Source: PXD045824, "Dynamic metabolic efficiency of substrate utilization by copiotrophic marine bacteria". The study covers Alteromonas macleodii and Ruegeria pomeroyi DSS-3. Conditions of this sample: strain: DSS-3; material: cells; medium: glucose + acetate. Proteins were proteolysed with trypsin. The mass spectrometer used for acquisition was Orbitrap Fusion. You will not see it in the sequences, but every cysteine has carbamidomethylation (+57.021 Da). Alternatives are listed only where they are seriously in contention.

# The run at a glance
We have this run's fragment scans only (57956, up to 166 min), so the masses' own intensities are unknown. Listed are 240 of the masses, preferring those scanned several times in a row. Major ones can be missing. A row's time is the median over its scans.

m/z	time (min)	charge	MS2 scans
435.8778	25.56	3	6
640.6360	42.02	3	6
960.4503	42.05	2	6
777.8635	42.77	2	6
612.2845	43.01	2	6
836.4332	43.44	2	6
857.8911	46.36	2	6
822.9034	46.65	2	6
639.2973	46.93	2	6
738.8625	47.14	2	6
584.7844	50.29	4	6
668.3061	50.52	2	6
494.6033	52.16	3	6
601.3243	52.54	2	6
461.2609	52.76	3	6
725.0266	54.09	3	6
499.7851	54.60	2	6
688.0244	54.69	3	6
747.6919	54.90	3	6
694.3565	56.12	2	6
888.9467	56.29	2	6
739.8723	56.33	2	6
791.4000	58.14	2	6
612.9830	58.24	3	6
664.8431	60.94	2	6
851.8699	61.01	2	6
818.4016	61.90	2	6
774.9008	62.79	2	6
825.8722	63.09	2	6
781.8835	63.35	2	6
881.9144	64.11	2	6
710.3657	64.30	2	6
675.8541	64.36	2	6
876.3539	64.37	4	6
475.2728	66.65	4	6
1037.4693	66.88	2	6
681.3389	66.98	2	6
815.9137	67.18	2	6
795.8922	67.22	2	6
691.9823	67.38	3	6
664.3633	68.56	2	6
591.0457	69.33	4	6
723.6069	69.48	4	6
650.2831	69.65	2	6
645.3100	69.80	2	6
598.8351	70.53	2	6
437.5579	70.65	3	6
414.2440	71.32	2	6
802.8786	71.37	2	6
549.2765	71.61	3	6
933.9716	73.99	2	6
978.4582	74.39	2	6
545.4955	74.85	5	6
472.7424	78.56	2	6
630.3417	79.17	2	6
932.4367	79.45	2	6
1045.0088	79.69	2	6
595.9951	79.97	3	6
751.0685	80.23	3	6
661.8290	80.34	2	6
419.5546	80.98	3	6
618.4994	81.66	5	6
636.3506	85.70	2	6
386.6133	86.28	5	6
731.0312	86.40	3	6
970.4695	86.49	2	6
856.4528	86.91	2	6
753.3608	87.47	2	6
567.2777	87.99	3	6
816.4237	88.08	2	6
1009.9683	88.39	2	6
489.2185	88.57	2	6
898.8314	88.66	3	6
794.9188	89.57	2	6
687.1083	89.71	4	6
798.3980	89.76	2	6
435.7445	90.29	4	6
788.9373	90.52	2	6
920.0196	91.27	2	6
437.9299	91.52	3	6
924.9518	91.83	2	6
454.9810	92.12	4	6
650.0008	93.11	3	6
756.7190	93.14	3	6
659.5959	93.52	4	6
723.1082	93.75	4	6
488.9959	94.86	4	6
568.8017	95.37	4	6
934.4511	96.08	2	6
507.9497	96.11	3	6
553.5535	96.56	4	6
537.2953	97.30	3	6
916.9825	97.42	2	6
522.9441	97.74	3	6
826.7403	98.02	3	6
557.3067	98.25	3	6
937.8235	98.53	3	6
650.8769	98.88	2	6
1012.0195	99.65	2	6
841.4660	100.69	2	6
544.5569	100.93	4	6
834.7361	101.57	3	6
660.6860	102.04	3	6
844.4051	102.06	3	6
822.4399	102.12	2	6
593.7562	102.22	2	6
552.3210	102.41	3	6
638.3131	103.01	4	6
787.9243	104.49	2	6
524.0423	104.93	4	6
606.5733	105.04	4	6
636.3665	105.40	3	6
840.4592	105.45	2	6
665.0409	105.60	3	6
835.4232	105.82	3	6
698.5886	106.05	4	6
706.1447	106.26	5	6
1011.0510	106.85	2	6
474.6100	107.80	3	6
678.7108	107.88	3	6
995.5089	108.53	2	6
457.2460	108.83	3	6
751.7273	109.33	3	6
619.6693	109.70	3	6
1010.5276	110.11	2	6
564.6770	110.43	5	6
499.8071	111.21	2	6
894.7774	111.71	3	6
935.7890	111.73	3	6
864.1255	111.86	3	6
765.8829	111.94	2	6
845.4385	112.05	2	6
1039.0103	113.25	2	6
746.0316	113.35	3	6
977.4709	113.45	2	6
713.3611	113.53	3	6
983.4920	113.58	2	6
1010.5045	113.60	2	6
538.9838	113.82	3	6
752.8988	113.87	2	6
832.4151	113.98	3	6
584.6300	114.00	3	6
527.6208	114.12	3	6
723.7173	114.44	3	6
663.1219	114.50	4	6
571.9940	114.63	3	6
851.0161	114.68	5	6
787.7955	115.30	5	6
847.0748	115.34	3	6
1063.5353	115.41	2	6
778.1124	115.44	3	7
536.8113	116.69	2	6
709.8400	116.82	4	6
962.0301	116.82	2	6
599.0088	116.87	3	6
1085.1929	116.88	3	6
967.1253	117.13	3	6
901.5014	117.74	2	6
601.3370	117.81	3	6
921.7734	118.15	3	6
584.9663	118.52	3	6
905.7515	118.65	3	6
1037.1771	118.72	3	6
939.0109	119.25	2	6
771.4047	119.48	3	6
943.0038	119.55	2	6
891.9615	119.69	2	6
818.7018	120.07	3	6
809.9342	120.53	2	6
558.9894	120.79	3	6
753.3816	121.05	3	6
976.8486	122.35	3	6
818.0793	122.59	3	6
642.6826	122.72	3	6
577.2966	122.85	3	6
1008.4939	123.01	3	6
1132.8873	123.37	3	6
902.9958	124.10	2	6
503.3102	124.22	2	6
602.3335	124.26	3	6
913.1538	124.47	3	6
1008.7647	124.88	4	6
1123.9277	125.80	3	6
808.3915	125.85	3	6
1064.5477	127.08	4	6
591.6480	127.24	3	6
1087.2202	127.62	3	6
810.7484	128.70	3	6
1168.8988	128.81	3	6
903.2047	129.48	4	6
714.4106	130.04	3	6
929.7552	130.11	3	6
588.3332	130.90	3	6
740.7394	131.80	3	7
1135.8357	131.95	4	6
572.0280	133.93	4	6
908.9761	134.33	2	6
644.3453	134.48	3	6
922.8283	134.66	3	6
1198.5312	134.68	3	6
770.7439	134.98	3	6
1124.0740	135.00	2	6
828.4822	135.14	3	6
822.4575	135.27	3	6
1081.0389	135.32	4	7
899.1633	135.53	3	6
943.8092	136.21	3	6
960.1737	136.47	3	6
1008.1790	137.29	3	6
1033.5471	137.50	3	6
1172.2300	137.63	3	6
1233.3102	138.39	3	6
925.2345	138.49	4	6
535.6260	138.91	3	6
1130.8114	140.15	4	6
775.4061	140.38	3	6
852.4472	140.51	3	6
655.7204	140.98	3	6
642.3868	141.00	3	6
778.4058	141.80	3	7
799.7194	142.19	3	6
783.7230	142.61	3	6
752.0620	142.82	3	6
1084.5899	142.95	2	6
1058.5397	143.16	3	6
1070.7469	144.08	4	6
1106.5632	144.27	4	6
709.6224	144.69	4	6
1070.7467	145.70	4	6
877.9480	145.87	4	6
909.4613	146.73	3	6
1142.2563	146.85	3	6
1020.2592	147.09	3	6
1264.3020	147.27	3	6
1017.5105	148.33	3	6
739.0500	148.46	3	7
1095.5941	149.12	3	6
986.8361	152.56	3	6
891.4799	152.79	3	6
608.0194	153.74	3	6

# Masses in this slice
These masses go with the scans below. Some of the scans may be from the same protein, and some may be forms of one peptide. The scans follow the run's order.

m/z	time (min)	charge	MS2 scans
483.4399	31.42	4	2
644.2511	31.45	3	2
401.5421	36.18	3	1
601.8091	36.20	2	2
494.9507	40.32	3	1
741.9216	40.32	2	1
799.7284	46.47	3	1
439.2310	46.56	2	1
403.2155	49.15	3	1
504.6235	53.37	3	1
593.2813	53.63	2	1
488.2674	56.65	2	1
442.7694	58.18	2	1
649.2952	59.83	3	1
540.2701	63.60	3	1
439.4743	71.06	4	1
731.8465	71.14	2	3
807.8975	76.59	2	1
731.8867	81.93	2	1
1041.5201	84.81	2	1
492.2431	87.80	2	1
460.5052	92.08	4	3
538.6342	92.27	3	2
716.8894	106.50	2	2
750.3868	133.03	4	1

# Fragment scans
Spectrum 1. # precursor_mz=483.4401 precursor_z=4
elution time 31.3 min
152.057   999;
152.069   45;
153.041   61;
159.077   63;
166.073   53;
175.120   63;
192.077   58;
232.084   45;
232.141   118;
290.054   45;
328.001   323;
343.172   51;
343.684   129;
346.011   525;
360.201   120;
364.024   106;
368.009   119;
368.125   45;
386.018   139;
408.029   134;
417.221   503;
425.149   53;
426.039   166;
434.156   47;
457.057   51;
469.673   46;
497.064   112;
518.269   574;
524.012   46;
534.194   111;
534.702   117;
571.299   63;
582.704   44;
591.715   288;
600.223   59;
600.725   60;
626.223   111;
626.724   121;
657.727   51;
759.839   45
Top hit: MGSHDDHSAEDCATGQGR (prob. 99%)
Assignments: y1 (175.120); y2 (232.141); y3-NH3 (343.172); y3 (360.201); y4 (417.221); b8-H2O²⁺ (425.149); b8²⁺ (434.156); b9²⁺ (469.673); y5 (518.269); b10²⁺ (534.194); y6-H2O (571.299); b11-H2O²⁺ (582.704); b11²⁺ (591.715)

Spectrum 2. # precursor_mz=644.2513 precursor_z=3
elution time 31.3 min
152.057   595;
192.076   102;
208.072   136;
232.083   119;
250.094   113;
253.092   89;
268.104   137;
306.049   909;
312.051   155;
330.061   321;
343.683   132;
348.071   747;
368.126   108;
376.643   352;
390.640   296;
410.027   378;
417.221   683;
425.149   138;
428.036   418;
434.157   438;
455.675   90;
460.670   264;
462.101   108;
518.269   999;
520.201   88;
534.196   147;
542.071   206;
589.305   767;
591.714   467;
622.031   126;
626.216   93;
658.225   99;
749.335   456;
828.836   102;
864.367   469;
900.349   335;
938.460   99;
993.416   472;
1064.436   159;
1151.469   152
The same neutral mass as scan 1, in a different charge state and at about the same time. Recurring here: that scan's b8²⁺, b10²⁺, b11²⁺, y4 and y5.
Top hit: MGSHDDHSAEDCATGQGR (prob. 99%)
Assignments: int HD (253.092); b7²⁺ (390.640); y4 (417.221); b8-H2O²⁺ (425.149); b8²⁺ (434.157); b9-H2O²⁺ (460.670); y5 (518.269); b10²⁺ (534.196); y6 (589.305); b11²⁺ (591.714); y7 (749.335); y8 (864.367); y17²⁺ (900.349); y9 (993.416); y10 (1064.436); y11 (1151.469)

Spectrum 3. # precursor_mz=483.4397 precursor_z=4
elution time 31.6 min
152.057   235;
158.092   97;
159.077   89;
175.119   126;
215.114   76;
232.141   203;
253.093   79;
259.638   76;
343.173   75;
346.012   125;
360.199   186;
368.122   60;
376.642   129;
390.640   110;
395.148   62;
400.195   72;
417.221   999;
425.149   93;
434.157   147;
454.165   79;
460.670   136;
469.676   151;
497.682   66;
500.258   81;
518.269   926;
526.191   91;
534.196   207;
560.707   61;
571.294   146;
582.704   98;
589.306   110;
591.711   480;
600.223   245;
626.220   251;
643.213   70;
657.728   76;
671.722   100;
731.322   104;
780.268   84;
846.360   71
Same precursor as scan 1 and at about the same time. The peaks in common include that scan's b9²⁺, b10²⁺, b11²⁺, y1, y2, y3, y4 and y5.
Top hit: MGSHDDHSAEDCATGQGR (prob. 99%)
Assignments: y1-NH3 (158.092); int SA (159.077); y1 (175.119); y2-NH3 (215.114); y2 (232.141); int HD (253.093); y5²⁺ (259.638); y3-NH3 (343.173); y3 (360.199); int HDD (368.122); b7²⁺ (390.640); b4-H2O (395.148); y4-NH3 (400.195); y4 (417.221); b8-H2O²⁺ (425.149); b8²⁺ (434.157); b9-H2O²⁺ (460.670); b9²⁺ (469.676); y5-H2O (500.258); y5 (518.269); b10²⁺ (534.196); y6-H2O (571.294); b11-H2O²⁺ (582.704); y6 (589.306); b11²⁺ (591.711); b6 (643.213); b12²⁺ (671.722); y7-H2O (731.322); b7 (780.268); y8-H2O (846.360)

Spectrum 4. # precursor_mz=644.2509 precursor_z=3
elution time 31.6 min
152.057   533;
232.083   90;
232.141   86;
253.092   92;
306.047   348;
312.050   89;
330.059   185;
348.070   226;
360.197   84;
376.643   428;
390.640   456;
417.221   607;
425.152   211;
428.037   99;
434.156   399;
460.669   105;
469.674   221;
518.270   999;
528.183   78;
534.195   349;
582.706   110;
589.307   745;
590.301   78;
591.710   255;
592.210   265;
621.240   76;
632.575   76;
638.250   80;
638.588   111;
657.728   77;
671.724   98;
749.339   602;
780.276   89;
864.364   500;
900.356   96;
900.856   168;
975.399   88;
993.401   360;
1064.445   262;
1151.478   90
The same neutral mass as scan 1, in a different charge state and at about the same time. Shared peaks include scan 1's b8²⁺, b9²⁺, b10²⁺, b11²⁺, y2, y3, y4 and y5.
Top hit: MGSHDDHSAEDCATGQGR (prob. 99%)
Assignments: y2 (232.141); int HD (253.092); y3 (360.197); b7²⁺ (390.640); y4 (417.221); b8-H2O²⁺ (425.152); b8²⁺ (434.156); b9-H2O²⁺ (460.669); b9²⁺ (469.674); y5 (518.270); b5 (528.183); b10²⁺ (534.195); b11-H2O²⁺ (582.706); y6 (589.307); b11²⁺ (591.710); b11²⁺+i (592.210); precursor-H2O³⁺ (638.250); precursor-H2O³⁺+i (638.588); b12²⁺ (671.724); y7 (749.339); b7 (780.276); y8 (864.364); y17²⁺ (900.356); y17²⁺+i (900.856); y9-H2O (975.399); y9 (993.401); y10 (1064.445); y11 (1151.478)

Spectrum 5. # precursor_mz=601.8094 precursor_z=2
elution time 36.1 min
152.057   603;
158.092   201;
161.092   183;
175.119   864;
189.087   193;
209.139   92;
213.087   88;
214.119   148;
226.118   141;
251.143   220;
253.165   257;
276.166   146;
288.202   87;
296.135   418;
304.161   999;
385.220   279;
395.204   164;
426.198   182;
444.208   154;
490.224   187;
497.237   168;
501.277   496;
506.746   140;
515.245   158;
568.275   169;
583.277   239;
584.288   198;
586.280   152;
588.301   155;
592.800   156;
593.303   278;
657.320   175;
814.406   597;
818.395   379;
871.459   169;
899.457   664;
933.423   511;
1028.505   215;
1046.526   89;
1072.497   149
Top hit: LRDSQLGEER (prob. 99%)
Assignments: y1-NH3 (158.092); y1 (175.119); b2-NH3 (253.165); y2 (304.161); b3 (385.220); int DSQL (444.208); y4 (490.224); b5-NH3 (583.277); y5-NH3 (586.280); precursor-H2O²⁺ (592.800); precursor-NH3²⁺ (593.303); y7 (818.395); a8 (871.459); b8 (899.457); y8 (933.423); b9 (1028.505); y9-NH3 (1072.497)

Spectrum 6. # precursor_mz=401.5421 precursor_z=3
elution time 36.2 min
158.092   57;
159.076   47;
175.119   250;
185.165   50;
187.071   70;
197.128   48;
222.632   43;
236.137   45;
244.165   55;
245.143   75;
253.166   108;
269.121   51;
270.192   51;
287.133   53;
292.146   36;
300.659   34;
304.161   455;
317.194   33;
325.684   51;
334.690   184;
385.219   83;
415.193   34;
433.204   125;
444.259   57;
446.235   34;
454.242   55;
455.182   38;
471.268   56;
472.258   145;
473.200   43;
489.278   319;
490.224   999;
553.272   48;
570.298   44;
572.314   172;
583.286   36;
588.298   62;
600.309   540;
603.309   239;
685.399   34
Same neutral mass as scan 5, at another charge and at about the same time. Recurring here: scan 5's b3, y1, y2 and y4.
Top hit: LRDSQLGEER (prob. 99%)
Assignments: y1-NH3 (158.092); int GE-CO (159.076); y1 (175.119); int GE (187.071); b2-NH3 (253.166); b2 (270.192); y2-NH3 (287.133); b5-NH3²⁺ (292.146); b5²⁺ (300.659); y2 (304.161); b3 (385.219); y3-H2O (415.193); y3 (433.204); b4-H2O (454.242); y4-NH3 (473.200); y4 (490.224); a5 (572.314); b5-NH3 (583.286); b5 (600.309); y5 (603.309)

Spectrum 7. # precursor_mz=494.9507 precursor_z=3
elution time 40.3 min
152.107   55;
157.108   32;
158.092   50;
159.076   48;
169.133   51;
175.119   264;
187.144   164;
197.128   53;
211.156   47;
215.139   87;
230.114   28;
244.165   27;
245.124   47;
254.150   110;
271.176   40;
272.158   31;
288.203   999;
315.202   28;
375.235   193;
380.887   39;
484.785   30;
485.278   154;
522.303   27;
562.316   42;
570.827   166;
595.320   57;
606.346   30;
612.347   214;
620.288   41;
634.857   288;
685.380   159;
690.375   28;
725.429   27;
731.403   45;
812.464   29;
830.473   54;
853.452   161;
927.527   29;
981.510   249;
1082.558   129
Top hit: LTGAPTTGKRPDIR (prob. 99%)
Assignments: y1-H2O (157.108); y1-NH3 (158.092); int TG (159.076); y1 (175.119); a2 (187.144); b2-H2O (197.128); b2 (215.139); int TGA (230.114); a3 (244.165); b3-H2O (254.150); y2-NH3 (271.176); b3 (272.158); y2 (288.203); y9²⁺ (522.303); y10-NH3²⁺ (562.316); y10²⁺ (570.827); y11²⁺ (606.346); y12²⁺ (634.857); y13²⁺ (685.380)

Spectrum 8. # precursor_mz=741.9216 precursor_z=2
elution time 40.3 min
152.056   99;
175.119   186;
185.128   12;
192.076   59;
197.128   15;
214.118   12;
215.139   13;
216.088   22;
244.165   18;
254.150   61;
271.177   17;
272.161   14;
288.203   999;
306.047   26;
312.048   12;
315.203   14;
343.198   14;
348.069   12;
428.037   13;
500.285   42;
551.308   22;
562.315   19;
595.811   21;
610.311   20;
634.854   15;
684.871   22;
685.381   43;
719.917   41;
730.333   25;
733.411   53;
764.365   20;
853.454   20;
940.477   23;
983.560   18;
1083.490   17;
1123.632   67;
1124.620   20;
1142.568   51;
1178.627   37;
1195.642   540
The same neutral mass as scan 7, in a different charge state and at about the same time. The peaks in common include scan 7's b2, b3, y1, y2, y12²⁺ and y13²⁺.
Top hit: LTGAPTTGKRPDIR (prob. 99%)
Assignments: y1 (175.119); b2-H2O (197.128); b2 (215.139); a3 (244.165); b3-H2O (254.150); y2-NH3 (271.177); b3 (272.161); y2 (288.203); a4 (315.203); b4 (343.198); y4 (500.285); y10-NH3²⁺ (562.315); y12²⁺ (634.854); y13²⁺ (685.381); precursor-NH3²⁺ (733.411); b10 (983.560); b12-NH3 (1178.627); b12 (1195.642)

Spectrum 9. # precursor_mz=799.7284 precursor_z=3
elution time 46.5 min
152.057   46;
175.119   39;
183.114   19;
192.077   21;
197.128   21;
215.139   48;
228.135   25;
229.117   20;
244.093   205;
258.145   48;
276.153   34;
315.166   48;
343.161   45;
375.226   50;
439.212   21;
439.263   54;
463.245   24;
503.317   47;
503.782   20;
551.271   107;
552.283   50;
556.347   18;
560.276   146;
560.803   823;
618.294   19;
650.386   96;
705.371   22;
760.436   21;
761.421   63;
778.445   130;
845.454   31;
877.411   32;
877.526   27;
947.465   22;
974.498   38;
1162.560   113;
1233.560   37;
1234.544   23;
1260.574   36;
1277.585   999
Top hit: no confident match

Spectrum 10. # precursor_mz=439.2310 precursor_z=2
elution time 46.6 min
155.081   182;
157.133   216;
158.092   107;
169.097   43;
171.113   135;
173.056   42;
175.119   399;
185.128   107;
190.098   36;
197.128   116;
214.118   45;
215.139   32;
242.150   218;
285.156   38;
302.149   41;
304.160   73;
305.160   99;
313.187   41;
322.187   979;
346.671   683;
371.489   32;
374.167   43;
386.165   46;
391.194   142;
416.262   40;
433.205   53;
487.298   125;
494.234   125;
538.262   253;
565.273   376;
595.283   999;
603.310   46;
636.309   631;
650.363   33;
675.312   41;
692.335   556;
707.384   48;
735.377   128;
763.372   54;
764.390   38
Top hit: AAVAAGDFR (prob. 99%)
Assignments: y1-NH3 (158.092); int AV (171.113); int GD (173.056); y1 (175.119); b3 (242.150); y2-NH3 (305.160); b4 (313.187); y2 (322.187); y4 (494.234); b7-H2O (538.262); y5 (565.273); y6 (636.309); y7 (735.377)

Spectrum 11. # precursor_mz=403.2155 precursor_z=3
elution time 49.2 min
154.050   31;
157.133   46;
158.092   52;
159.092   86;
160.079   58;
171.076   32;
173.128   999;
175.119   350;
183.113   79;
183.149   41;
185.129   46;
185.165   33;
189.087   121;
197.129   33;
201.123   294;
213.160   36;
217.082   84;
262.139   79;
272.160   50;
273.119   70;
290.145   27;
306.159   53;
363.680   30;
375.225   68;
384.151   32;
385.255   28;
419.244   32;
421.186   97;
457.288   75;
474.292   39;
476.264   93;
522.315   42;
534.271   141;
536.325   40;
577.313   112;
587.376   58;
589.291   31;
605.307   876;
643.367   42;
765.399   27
Top hit: MTPIQDHPLR (prob. 90%)
Assignments: y1-NH3 (158.092); y1 (175.119); y3 (385.255); y4 (522.315); y6 (765.399)
Further peaks fit a co-eluting peptide: TVALMDR (2+), giving b2 (201.123); b3 (272.160); y2 (290.145); y3 (421.186); y4 (534.271); y5 (605.307)

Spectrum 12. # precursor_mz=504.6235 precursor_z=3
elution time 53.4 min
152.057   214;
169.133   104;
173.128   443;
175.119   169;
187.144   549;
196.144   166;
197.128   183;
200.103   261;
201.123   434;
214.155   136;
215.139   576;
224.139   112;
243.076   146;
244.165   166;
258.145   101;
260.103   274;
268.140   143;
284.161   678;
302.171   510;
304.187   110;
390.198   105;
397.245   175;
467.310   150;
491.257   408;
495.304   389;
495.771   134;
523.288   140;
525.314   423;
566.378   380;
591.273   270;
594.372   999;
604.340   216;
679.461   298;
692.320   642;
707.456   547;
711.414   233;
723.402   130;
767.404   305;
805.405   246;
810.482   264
Top hit: QRPIVIITSNNEK (prob. 99%)
Assignments: y2-H2O (258.145); b2-NH3 (268.140); int ITS-H2O (284.161); int ITS (302.171); y3 (390.198); a4 (467.310); b4 (495.304); a5 (566.378); y5 (591.273); b5 (594.372); a6 (679.461); y6 (692.320); b6 (707.456); y7 (805.405)

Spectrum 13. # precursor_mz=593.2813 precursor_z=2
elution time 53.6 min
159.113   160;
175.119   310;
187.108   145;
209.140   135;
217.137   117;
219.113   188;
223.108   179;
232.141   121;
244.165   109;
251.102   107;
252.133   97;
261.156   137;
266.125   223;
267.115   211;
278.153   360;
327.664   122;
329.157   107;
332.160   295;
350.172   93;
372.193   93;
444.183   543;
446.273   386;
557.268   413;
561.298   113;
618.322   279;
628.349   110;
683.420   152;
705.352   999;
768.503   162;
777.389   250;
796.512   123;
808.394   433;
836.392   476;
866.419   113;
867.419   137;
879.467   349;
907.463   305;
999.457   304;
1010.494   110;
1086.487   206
Top hit: VSYMSGDVATR (prob. 99%)
Assignments: a2 (159.113); y1 (175.119); b2 (187.108); int SY-CO (223.108); int SY (251.102); b3-H2O (332.160); b3 (350.172); y4 (446.273); y5 (561.298); y6 (618.322); y7 (705.352); y8 (836.392); y9 (999.457); y10 (1086.487)
Further peaks fit a co-eluting peptide: RGDDLPPGVMK (2+), giving y2 (278.153); b3 (329.157); b4 (444.183); b5 (557.268); y6 (628.349); b8 (808.394); b9 (907.463)

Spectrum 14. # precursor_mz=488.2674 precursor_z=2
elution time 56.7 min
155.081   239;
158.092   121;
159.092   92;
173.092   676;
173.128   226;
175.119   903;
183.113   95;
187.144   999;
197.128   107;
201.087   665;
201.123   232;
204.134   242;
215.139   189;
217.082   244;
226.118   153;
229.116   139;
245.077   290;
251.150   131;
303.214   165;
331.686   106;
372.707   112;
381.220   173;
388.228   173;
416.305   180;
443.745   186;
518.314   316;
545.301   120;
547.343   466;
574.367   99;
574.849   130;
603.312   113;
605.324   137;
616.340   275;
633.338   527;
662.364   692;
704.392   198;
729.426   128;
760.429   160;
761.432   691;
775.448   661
Top hit: AELDMLKR (prob. 99%)
Assignments: y1-NH3 (158.092); a2 (173.092); y1 (175.119); b2 (201.087); int LD-CO (201.123); int LD (229.116); y2 (303.214); y5²⁺ (331.686); y6²⁺ (388.228); y7-H2O²⁺ (443.745); y4 (547.343); y5 (662.364); y6 (775.448)

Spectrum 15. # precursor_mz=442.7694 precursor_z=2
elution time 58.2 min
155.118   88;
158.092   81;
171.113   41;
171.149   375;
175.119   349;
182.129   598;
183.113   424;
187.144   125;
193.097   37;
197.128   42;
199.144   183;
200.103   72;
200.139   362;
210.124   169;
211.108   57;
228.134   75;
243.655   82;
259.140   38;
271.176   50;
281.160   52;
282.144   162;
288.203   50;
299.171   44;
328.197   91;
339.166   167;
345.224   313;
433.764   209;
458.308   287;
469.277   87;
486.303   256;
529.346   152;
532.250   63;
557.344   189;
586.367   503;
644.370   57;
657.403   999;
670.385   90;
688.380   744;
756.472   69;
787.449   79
Top hit: QVAGALGLR (prob. 99%)
Assignments: y1-NH3 (158.092); int VA (171.113); y1 (175.119); int AGA (200.103); a2 (200.139); b2-H2O (210.124); b2-NH3 (211.108); b2 (228.134); a3 (271.176); b3-H2O (281.160); b3-NH3 (282.144); y2 (288.203); b3 (299.171); y3-NH3 (328.197); b4-NH3 (339.166); y3 (345.224); precursor-H2O²⁺ (433.764); y4 (458.308); y5 (529.346); y6 (586.367); y7 (657.403); y8 (756.472)
Further peaks fit a co-eluting peptide: VVMAPLTR (2+), giving b2 (199.144); y4 (486.303); y5 (557.344); y6 (688.380); y7 (787.449)

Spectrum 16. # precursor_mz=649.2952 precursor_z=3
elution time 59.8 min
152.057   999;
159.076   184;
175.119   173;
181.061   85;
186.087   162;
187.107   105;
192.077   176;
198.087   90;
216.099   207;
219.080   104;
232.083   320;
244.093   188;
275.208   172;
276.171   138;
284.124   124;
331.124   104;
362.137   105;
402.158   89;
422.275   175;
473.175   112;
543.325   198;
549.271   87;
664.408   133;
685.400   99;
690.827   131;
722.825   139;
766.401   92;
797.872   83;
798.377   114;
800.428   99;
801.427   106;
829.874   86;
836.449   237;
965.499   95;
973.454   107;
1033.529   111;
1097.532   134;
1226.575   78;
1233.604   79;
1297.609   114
Top hit: not identified
Several fragments fit a peptide of similar m/z: ASQDVM(+15.99)AENM(+15.99)GDELFKK (3+), giving b2 (159.076); y2 (275.208); y3 (422.275); y7 (836.449); y9 (1097.532); y10 (1226.575); y11 (1297.609)

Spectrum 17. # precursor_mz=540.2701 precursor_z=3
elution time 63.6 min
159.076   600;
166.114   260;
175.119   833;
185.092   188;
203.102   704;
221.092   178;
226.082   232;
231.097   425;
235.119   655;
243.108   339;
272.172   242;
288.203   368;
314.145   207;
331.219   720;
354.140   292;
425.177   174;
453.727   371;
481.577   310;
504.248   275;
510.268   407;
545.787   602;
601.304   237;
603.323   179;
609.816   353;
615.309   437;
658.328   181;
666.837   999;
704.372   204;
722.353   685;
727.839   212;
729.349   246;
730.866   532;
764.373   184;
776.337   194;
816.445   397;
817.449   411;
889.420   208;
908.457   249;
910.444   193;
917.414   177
Top hit: SAQNQALLESMDRR (prob. 99%)
Assignments: b2 (159.076); y2²⁺ (166.114); y1 (175.119); int QN (243.108); int AQN (314.145); y2 (331.219); y7²⁺ (453.727); y8²⁺ (510.268); y9²⁺ (545.787); y10-NH3²⁺ (601.304); y10²⁺ (609.816); y11-NH3²⁺ (658.328); y11²⁺ (666.837); y12-NH3²⁺ (722.353); y12²⁺ (730.866); y6-NH3 (776.337); y7-NH3 (889.420)

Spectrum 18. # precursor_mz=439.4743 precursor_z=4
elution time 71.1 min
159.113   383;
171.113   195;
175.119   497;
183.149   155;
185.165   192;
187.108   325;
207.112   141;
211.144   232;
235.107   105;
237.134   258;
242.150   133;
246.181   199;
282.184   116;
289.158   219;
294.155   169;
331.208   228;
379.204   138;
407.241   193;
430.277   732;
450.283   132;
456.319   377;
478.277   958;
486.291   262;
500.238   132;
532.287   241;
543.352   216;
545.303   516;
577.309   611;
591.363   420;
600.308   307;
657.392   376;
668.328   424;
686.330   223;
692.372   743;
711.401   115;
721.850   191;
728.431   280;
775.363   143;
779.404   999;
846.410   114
Top hit: AAVAAGDFRIDPAGHMR (prob. 90%)
Assignments: y1 (175.119); b3 (242.150); y4 (500.238); y10²⁺ (600.308); y6 (668.328); y12²⁺ (686.330); y13²⁺ (721.850)
Further peaks fit a co-eluting peptide: VHGLAIANSPLVK (3+), giving b2 (237.134); y2 (246.181); b3 (294.155); b4 (407.241); y4 (456.319); b5 (478.277); y5 (543.352); b6 (591.363); y6 (657.392); y7 (728.431)

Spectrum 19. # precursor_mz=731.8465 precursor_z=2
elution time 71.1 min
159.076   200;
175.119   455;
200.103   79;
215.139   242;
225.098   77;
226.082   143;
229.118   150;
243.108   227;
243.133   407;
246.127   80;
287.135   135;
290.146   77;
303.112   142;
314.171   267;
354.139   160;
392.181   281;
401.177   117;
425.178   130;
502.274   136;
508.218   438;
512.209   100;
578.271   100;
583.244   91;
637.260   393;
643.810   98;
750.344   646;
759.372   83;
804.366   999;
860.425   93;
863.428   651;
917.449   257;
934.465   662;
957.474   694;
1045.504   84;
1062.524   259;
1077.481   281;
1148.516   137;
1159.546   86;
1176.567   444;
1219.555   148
Top hit: SAQNQALLESMDR (prob. 90%)
Assignments: b2 (159.076); y1 (175.119); int AQ (200.103); int LE-CO (215.139); int QN (243.108); int LE (243.133); b3 (287.135); y2 (290.146); b4 (401.177); y4 (508.218); b5-NH3 (512.209); b6-NH3 (583.244); y5 (637.260); y11-H2O²⁺ (643.810); y6 (750.344); y7 (863.428); y8 (934.465); y9-NH3 (1045.504); y9 (1062.524); y10-NH3 (1159.546); y10 (1176.567)
Further peaks fit a co-eluting peptide: LDYLPTAADQQAR (2+), giving b2 (229.118); b3 (392.181); y4 (502.274); y7 (759.372); y8 (860.425); y9 (957.474)

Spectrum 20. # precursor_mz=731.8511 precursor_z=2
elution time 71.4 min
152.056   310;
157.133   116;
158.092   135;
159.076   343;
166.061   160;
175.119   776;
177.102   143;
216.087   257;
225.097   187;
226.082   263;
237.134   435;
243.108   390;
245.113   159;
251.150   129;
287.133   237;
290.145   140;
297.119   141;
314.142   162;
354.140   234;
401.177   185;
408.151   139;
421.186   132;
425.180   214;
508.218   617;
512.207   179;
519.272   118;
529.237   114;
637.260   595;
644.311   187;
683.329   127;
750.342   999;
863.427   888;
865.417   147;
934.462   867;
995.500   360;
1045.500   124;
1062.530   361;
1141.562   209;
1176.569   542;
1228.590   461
The same precursor as scan 19 and at about the same time. Recurring here: that scan's y2, y4, y5, y6, y7, y8, y9 and y10.
Top hit: SAQNQALLESMDR (prob. 99%)
Assignments: y1-NH3 (158.092); b2 (159.076); y1 (175.119); int QN (243.108); b3 (287.133); y2 (290.145); b4 (401.177); y3 (421.186); y4 (508.218); b5-NH3 (512.207); b5 (529.237); y5 (637.260); y6 (750.342); y7 (863.427); y8 (934.462); y9-NH3 (1045.500); y9 (1062.530); y10 (1176.569)

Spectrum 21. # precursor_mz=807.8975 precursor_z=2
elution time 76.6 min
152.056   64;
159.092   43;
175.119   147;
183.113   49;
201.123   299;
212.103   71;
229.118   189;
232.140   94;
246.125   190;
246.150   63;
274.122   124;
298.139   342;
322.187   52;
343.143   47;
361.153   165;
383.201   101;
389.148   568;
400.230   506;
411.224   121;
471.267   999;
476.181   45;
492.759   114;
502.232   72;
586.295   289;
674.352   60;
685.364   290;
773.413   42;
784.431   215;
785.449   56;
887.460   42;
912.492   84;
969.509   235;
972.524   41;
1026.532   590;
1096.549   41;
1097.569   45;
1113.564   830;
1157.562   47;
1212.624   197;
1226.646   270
Top hit: DLCLSGGQVVDAPAGR (prob. 99%)
Assignments: y1 (175.119); a2 (201.123); b2 (229.118); y2 (232.140); int LC-CO (246.125); int LC (274.122); a3 (361.153); y4-NH3 (383.201); b3 (389.148); y4 (400.230); y5 (471.267); b4 (502.232); y6 (586.295); y7 (685.364); y8 (784.431); y9 (912.492); y10 (969.509); y11 (1026.532); y12 (1113.564); y13 (1226.646)

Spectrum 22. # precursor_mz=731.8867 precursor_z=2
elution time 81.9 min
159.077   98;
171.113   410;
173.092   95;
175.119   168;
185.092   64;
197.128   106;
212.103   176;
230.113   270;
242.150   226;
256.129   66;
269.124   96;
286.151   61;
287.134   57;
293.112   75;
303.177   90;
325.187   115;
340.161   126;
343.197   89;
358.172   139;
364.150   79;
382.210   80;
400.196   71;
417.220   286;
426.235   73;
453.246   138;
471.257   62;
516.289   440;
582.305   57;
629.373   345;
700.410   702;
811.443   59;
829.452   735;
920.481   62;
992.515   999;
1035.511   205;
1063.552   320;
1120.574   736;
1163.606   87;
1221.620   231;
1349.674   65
Top hit: LGATGAYEAIVNQR (prob. 99%)
Assignments: int TG (159.077); b2 (171.113); int AT (173.092); y1 (175.119); int GAT-H2O (212.103); int GAT (230.113); b3 (242.150); y2-NH3 (286.151); int GATG (287.134); int YE (293.112); y2 (303.177); b4-H2O (325.187); b4 (343.197); int AYE (364.150); b5-H2O (382.210); y3-NH3 (400.196); y3 (417.220); b6-H2O (453.246); b6 (471.257); y4 (516.289); y5 (629.373); y6 (700.410); y7-H2O (811.443); y7 (829.452); y8 (992.515); y9 (1063.552); y10 (1120.574); y11 (1221.620); y13 (1349.674)

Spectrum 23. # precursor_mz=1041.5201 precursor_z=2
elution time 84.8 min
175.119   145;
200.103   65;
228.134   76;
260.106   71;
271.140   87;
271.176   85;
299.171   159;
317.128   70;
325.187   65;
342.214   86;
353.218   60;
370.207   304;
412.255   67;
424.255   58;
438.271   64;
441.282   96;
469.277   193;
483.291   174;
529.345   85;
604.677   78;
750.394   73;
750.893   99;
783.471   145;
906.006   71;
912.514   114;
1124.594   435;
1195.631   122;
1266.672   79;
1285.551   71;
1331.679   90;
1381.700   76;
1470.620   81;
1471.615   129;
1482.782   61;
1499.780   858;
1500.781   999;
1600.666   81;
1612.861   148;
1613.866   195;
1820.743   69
Top hit: VVTDTGQDAAPDEPGELLVR (prob. 90%)
Assignments: y1 (175.119); y7 (783.471); y8 (912.514); y10 (1124.594); y11 (1195.631); y12 (1266.672); y13 (1381.700)
Further peaks fit a co-eluting peptide: AVGAAVLPAGTGQTELQVTAAR (2+), giving b3 (228.134); b4 (299.171); b5 (370.207); b6 (469.277); y15 (1499.780); y16 (1612.861)

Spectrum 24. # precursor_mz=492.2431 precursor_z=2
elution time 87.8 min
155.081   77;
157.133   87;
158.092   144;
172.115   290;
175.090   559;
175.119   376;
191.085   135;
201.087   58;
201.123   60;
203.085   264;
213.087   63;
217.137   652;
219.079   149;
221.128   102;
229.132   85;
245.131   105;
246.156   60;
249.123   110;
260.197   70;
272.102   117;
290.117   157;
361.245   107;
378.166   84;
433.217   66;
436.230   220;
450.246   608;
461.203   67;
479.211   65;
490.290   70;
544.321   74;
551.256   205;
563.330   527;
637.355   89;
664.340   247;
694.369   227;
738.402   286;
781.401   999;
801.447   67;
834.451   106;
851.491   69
Top hit: AMSMLGFAR (prob. 99%)
Assignments: y1-NH3 (158.092); a2 (175.090); y1 (175.119); int MS-CO (191.085); b2 (203.085); int MS (219.079); y2-NH3 (229.132); y2 (246.156); b3 (290.117); y4-NH3 (433.217); y4 (450.246); y5 (563.330); y6 (694.369); y7 (781.401)
Further peaks fit a co-eluting peptide: MLTFETLK (2+), giving b2 (245.131); y2 (260.197); y3 (361.245); y4 (490.290); y5 (637.355); y6 (738.402); y7 (851.491)

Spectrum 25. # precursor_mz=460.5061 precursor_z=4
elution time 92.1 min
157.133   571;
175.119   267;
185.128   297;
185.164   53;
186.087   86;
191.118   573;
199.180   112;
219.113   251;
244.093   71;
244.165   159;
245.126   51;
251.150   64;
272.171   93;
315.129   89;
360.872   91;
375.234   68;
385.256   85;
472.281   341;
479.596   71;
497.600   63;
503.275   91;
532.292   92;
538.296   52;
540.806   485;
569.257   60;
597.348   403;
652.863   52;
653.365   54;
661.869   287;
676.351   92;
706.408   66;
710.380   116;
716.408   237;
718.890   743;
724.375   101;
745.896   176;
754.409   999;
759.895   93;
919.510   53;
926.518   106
Top hit: FALANELHARPFPISR (prob. 99%)
Assignments: int AL-CO (157.133); y1 (175.119); int AL (185.128); int AN (186.087); a2 (191.118); b2 (219.113); int NE (244.093); y2-NH3 (245.126); int LH (251.150); int ANE (315.129); y9³⁺ (360.872); y3 (375.234); y12³⁺ (479.596); y13³⁺ (503.275); y9-NH3²⁺ (532.292); y9²⁺ (540.806); y10²⁺ (597.348); y11-H2O²⁺ (652.863); y11-H2O²⁺+i (653.365); y11²⁺ (661.869); y12-NH3²⁺ (710.380); y6 (716.408); y12²⁺ (718.890); b13-NH3²⁺ (724.375); y13-NH3²⁺ (745.896); y13²⁺ (754.409); y8-NH3 (926.518)

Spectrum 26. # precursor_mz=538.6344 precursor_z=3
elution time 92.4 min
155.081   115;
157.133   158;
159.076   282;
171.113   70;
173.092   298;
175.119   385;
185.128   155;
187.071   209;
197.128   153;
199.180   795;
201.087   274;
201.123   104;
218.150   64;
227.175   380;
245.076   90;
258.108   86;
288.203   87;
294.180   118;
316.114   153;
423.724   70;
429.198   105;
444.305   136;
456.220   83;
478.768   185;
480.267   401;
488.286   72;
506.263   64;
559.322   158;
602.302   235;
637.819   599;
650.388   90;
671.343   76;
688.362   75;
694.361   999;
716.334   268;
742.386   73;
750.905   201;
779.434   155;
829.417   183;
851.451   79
Top hit: LLLAEDLSAEDLRR (prob. 99%)
Assignments: int LA-CO (157.133); int SA (159.076); int AE-CO (173.092); y1 (175.119); int LA (185.128); a2 (199.180); int AE (201.087); int LS (201.123); b2 (227.175); int ED (245.076); int AED (316.114); y7²⁺ (423.724); int LAED (429.198); y3 (444.305); y8²⁺ (480.267); y10²⁺ (602.302); y11²⁺ (637.819); y5-NH3 (671.343); y12²⁺ (694.361); y6-NH3 (742.386); y13²⁺ (750.905); y7-NH3 (829.417)

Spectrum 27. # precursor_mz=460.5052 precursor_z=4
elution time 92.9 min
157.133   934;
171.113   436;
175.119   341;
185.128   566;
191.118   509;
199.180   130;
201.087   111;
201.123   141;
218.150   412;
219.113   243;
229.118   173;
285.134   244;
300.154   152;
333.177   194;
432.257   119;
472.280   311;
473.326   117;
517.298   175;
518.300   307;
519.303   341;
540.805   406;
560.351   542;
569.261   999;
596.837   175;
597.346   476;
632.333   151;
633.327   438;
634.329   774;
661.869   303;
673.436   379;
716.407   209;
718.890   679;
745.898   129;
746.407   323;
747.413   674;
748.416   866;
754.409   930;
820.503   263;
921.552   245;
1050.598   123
The same precursor as scan 25. Shared peaks include that scan's b2, y1, y6, y9²⁺, y10²⁺, y11²⁺, y12²⁺ and y13²⁺.
Top hit: FALANELHARPFPISR (prob. 99%)
Assignments: y1 (175.119); a2 (191.118); b2 (219.113); y9²⁺ (540.805); y10²⁺ (597.346); y11²⁺ (661.869); y6 (716.407); y12²⁺ (718.890); y13-NH3²⁺ (745.898); y13²⁺ (754.409)
Further peaks fit a co-eluting peptide: LAAAETFLSGLRK (3+), giving b2 (185.128); y5 (560.351); y6 (673.436); y7 (820.503); y8 (921.552); y9 (1050.598)

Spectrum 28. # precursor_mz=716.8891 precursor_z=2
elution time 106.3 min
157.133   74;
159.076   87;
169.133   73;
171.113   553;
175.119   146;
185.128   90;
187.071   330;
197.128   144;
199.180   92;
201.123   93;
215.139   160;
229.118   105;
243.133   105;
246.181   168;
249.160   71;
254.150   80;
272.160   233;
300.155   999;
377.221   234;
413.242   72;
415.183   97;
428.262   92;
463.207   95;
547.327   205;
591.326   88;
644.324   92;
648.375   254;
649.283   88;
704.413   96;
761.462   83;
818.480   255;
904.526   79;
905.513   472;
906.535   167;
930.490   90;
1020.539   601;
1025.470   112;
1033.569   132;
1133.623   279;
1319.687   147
Top hit: LGELDSGLTGLMVK (prob. 99%)
Assignments: int TG (159.076); b2 (171.113); int GE (187.071); int LT-H2O (197.128); int LD-CO (201.123); int LT (215.139); int LD (229.118); int EL (243.133); y2 (246.181); a3 (272.160); b3 (300.155); y3 (377.221); b4 (413.242); int GELD (415.183); y5 (547.327); y6 (648.375); y7 (761.462); y8 (818.480); y9 (905.513); y10 (1020.539); y11 (1133.623); y13 (1319.687)

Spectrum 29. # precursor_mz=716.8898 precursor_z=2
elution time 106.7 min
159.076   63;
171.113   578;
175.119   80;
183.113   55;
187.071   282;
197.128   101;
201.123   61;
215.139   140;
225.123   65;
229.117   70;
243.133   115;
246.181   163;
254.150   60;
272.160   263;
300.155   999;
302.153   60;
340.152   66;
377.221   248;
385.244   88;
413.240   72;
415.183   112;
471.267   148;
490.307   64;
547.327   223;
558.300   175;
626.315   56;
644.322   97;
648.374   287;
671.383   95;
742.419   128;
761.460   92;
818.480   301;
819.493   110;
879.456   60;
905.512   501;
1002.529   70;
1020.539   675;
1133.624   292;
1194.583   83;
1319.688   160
The same precursor as scan 28 and at about the same time. Shared peaks include scan 28's y5, y6, y7, y8, y9, y10, y11 and y13.
Top hit: LGELDSGLTGLMVK (prob. 99%)
Assignments: int TG (159.076); b2 (171.113); int GE (187.071); int LT-H2O (197.128); int LD-CO (201.123); int LT (215.139); int EL-H2O (225.123); int LD (229.117); int EL (243.133); y2 (246.181); a3 (272.160); b3 (300.155); int GLM (302.153); y3 (377.221); a4 (385.244); b4 (413.240); int GELD (415.183); y4 (490.307); y5 (547.327); y6 (648.374); y7 (761.460); y8 (818.480); y9 (905.512); y10-H2O (1002.529); y10 (1020.539); y11 (1133.624); y13 (1319.688)
Further peaks fit a co-eluting peptide: LLETGHLDPSMVIALSGPAAR (3+), giving y1 (175.119); y5 (471.267); y6 (558.300); y7 (671.383); y8 (742.419); b8 (879.456); b11 (1194.583)

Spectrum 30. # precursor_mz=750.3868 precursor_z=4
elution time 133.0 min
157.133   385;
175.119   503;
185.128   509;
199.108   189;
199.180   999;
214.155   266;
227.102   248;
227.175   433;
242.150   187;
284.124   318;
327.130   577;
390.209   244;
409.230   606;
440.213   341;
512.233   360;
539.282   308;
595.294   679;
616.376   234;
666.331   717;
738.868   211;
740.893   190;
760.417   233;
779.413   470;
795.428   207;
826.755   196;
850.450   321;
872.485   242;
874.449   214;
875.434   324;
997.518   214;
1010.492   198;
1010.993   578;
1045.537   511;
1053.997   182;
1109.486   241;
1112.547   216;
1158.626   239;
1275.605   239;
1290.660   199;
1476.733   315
Top hit: no peptide assigned

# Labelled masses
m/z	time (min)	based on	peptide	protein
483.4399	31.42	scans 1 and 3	MGSHDDHSAEDCATGQGR	Alkylphosphonate utilization protein PhnM, putative (Q5LV11)
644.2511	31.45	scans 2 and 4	MGSHDDHSAEDCATGQGR	Alkylphosphonate utilization protein PhnM, putative (Q5LV11)
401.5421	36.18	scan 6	LRDSQLGEER	ATPase, AAA family (Q5LQH8)
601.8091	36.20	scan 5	LRDSQLGEER	ATPase, AAA family (Q5LQH8)
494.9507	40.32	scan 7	LTGAPTTGKRPDIR	Uncharacterized protein (Q5LLV8)
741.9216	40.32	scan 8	LTGAPTTGKRPDIR	Uncharacterized protein (Q5LLV8)
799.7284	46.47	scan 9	unknown	-
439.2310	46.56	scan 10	AAVAAGDFR	DUF3422 domain-containing protein (Q5LPN0)
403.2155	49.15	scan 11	MTPIQDHPLR	DUF3422 domain-containing protein (Q5LPN0)
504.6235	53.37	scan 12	QRPIVIITSNNEK	ATPase, AAA family (Q5LQH8)
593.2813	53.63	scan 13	VSYMSGDVATR	Alkylphosphonate utilization protein PhnM, putative (Q5LV11)
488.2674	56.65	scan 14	AELDMLKR	Uncharacterized protein (Q5LLV8)
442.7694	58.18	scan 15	QVAGALGLR	ATPase, AAA family (Q5LQH8)
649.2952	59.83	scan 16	unknown	-
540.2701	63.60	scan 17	SAQNQALLESMDRR	DUF3422 domain-containing protein (Q5LPN0)
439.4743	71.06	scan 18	AAVAAGDFRIDPAGHMR	DUF3422 domain-containing protein (Q5LPN0)
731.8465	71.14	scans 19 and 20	SAQNQALLESMDR	DUF3422 domain-containing protein (Q5LPN0)
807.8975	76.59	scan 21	DLCLSGGQVVDAPAGR	Alkylphosphonate utilization protein PhnM, putative (Q5LV11)
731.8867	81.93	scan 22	LGATGAYEAIVNQR	DUF3422 domain-containing protein (Q5LPN0)
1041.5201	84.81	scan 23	VVTDTGQDAAPDEPGELLVR	AMP-binding protein (Q5LTG5)
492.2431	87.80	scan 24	AMSMLGFAR	DUF3422 domain-containing protein (Q5LPN0)
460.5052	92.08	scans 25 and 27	FALANELHARPFPISR	DUF3422 domain-containing protein (Q5LPN0)
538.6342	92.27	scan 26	LLLAEDLSAEDLRR	ATPase, AAA family (Q5LQH8)
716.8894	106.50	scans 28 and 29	LGELDSGLTGLMVK	DUF3422 domain-containing protein (Q5LPN0)
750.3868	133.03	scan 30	unknown	-

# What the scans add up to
- Scans 1, 2, 3, 4, 13 and 21: 3 peptides of Alkylphosphonate utilization protein PhnM, putative (SPO0891, Q5LV11). These scans cover residues 23-38, 223-240 and 369-379 of its 382 residues.
- Scans 5, 6, 12, 15 and 26: 4 peptides of ATPase, AAA family (SPO2512, Q5LQH8). These scans cover residues 47-55, 80-89, 152-164 and 234-247 of its 281 residues.
- Scans 7, 8 and 14: 2 peptides of Uncharacterized protein (SPO3813, Q5LLV8). These scans cover residues 25-38 and 113-120 of its 130 residues.
- Scans 10, 11, 17, 18, 19, 20, 22, 24, 25, 27, 28 and 29: 9 peptides of DUF3422 domain-containing protein (SPO2818, Q5LPN0). These scans cover residues 1-26, 164-180, 209-217, 225-238, 271-284 and 344-357 of its 426 residues.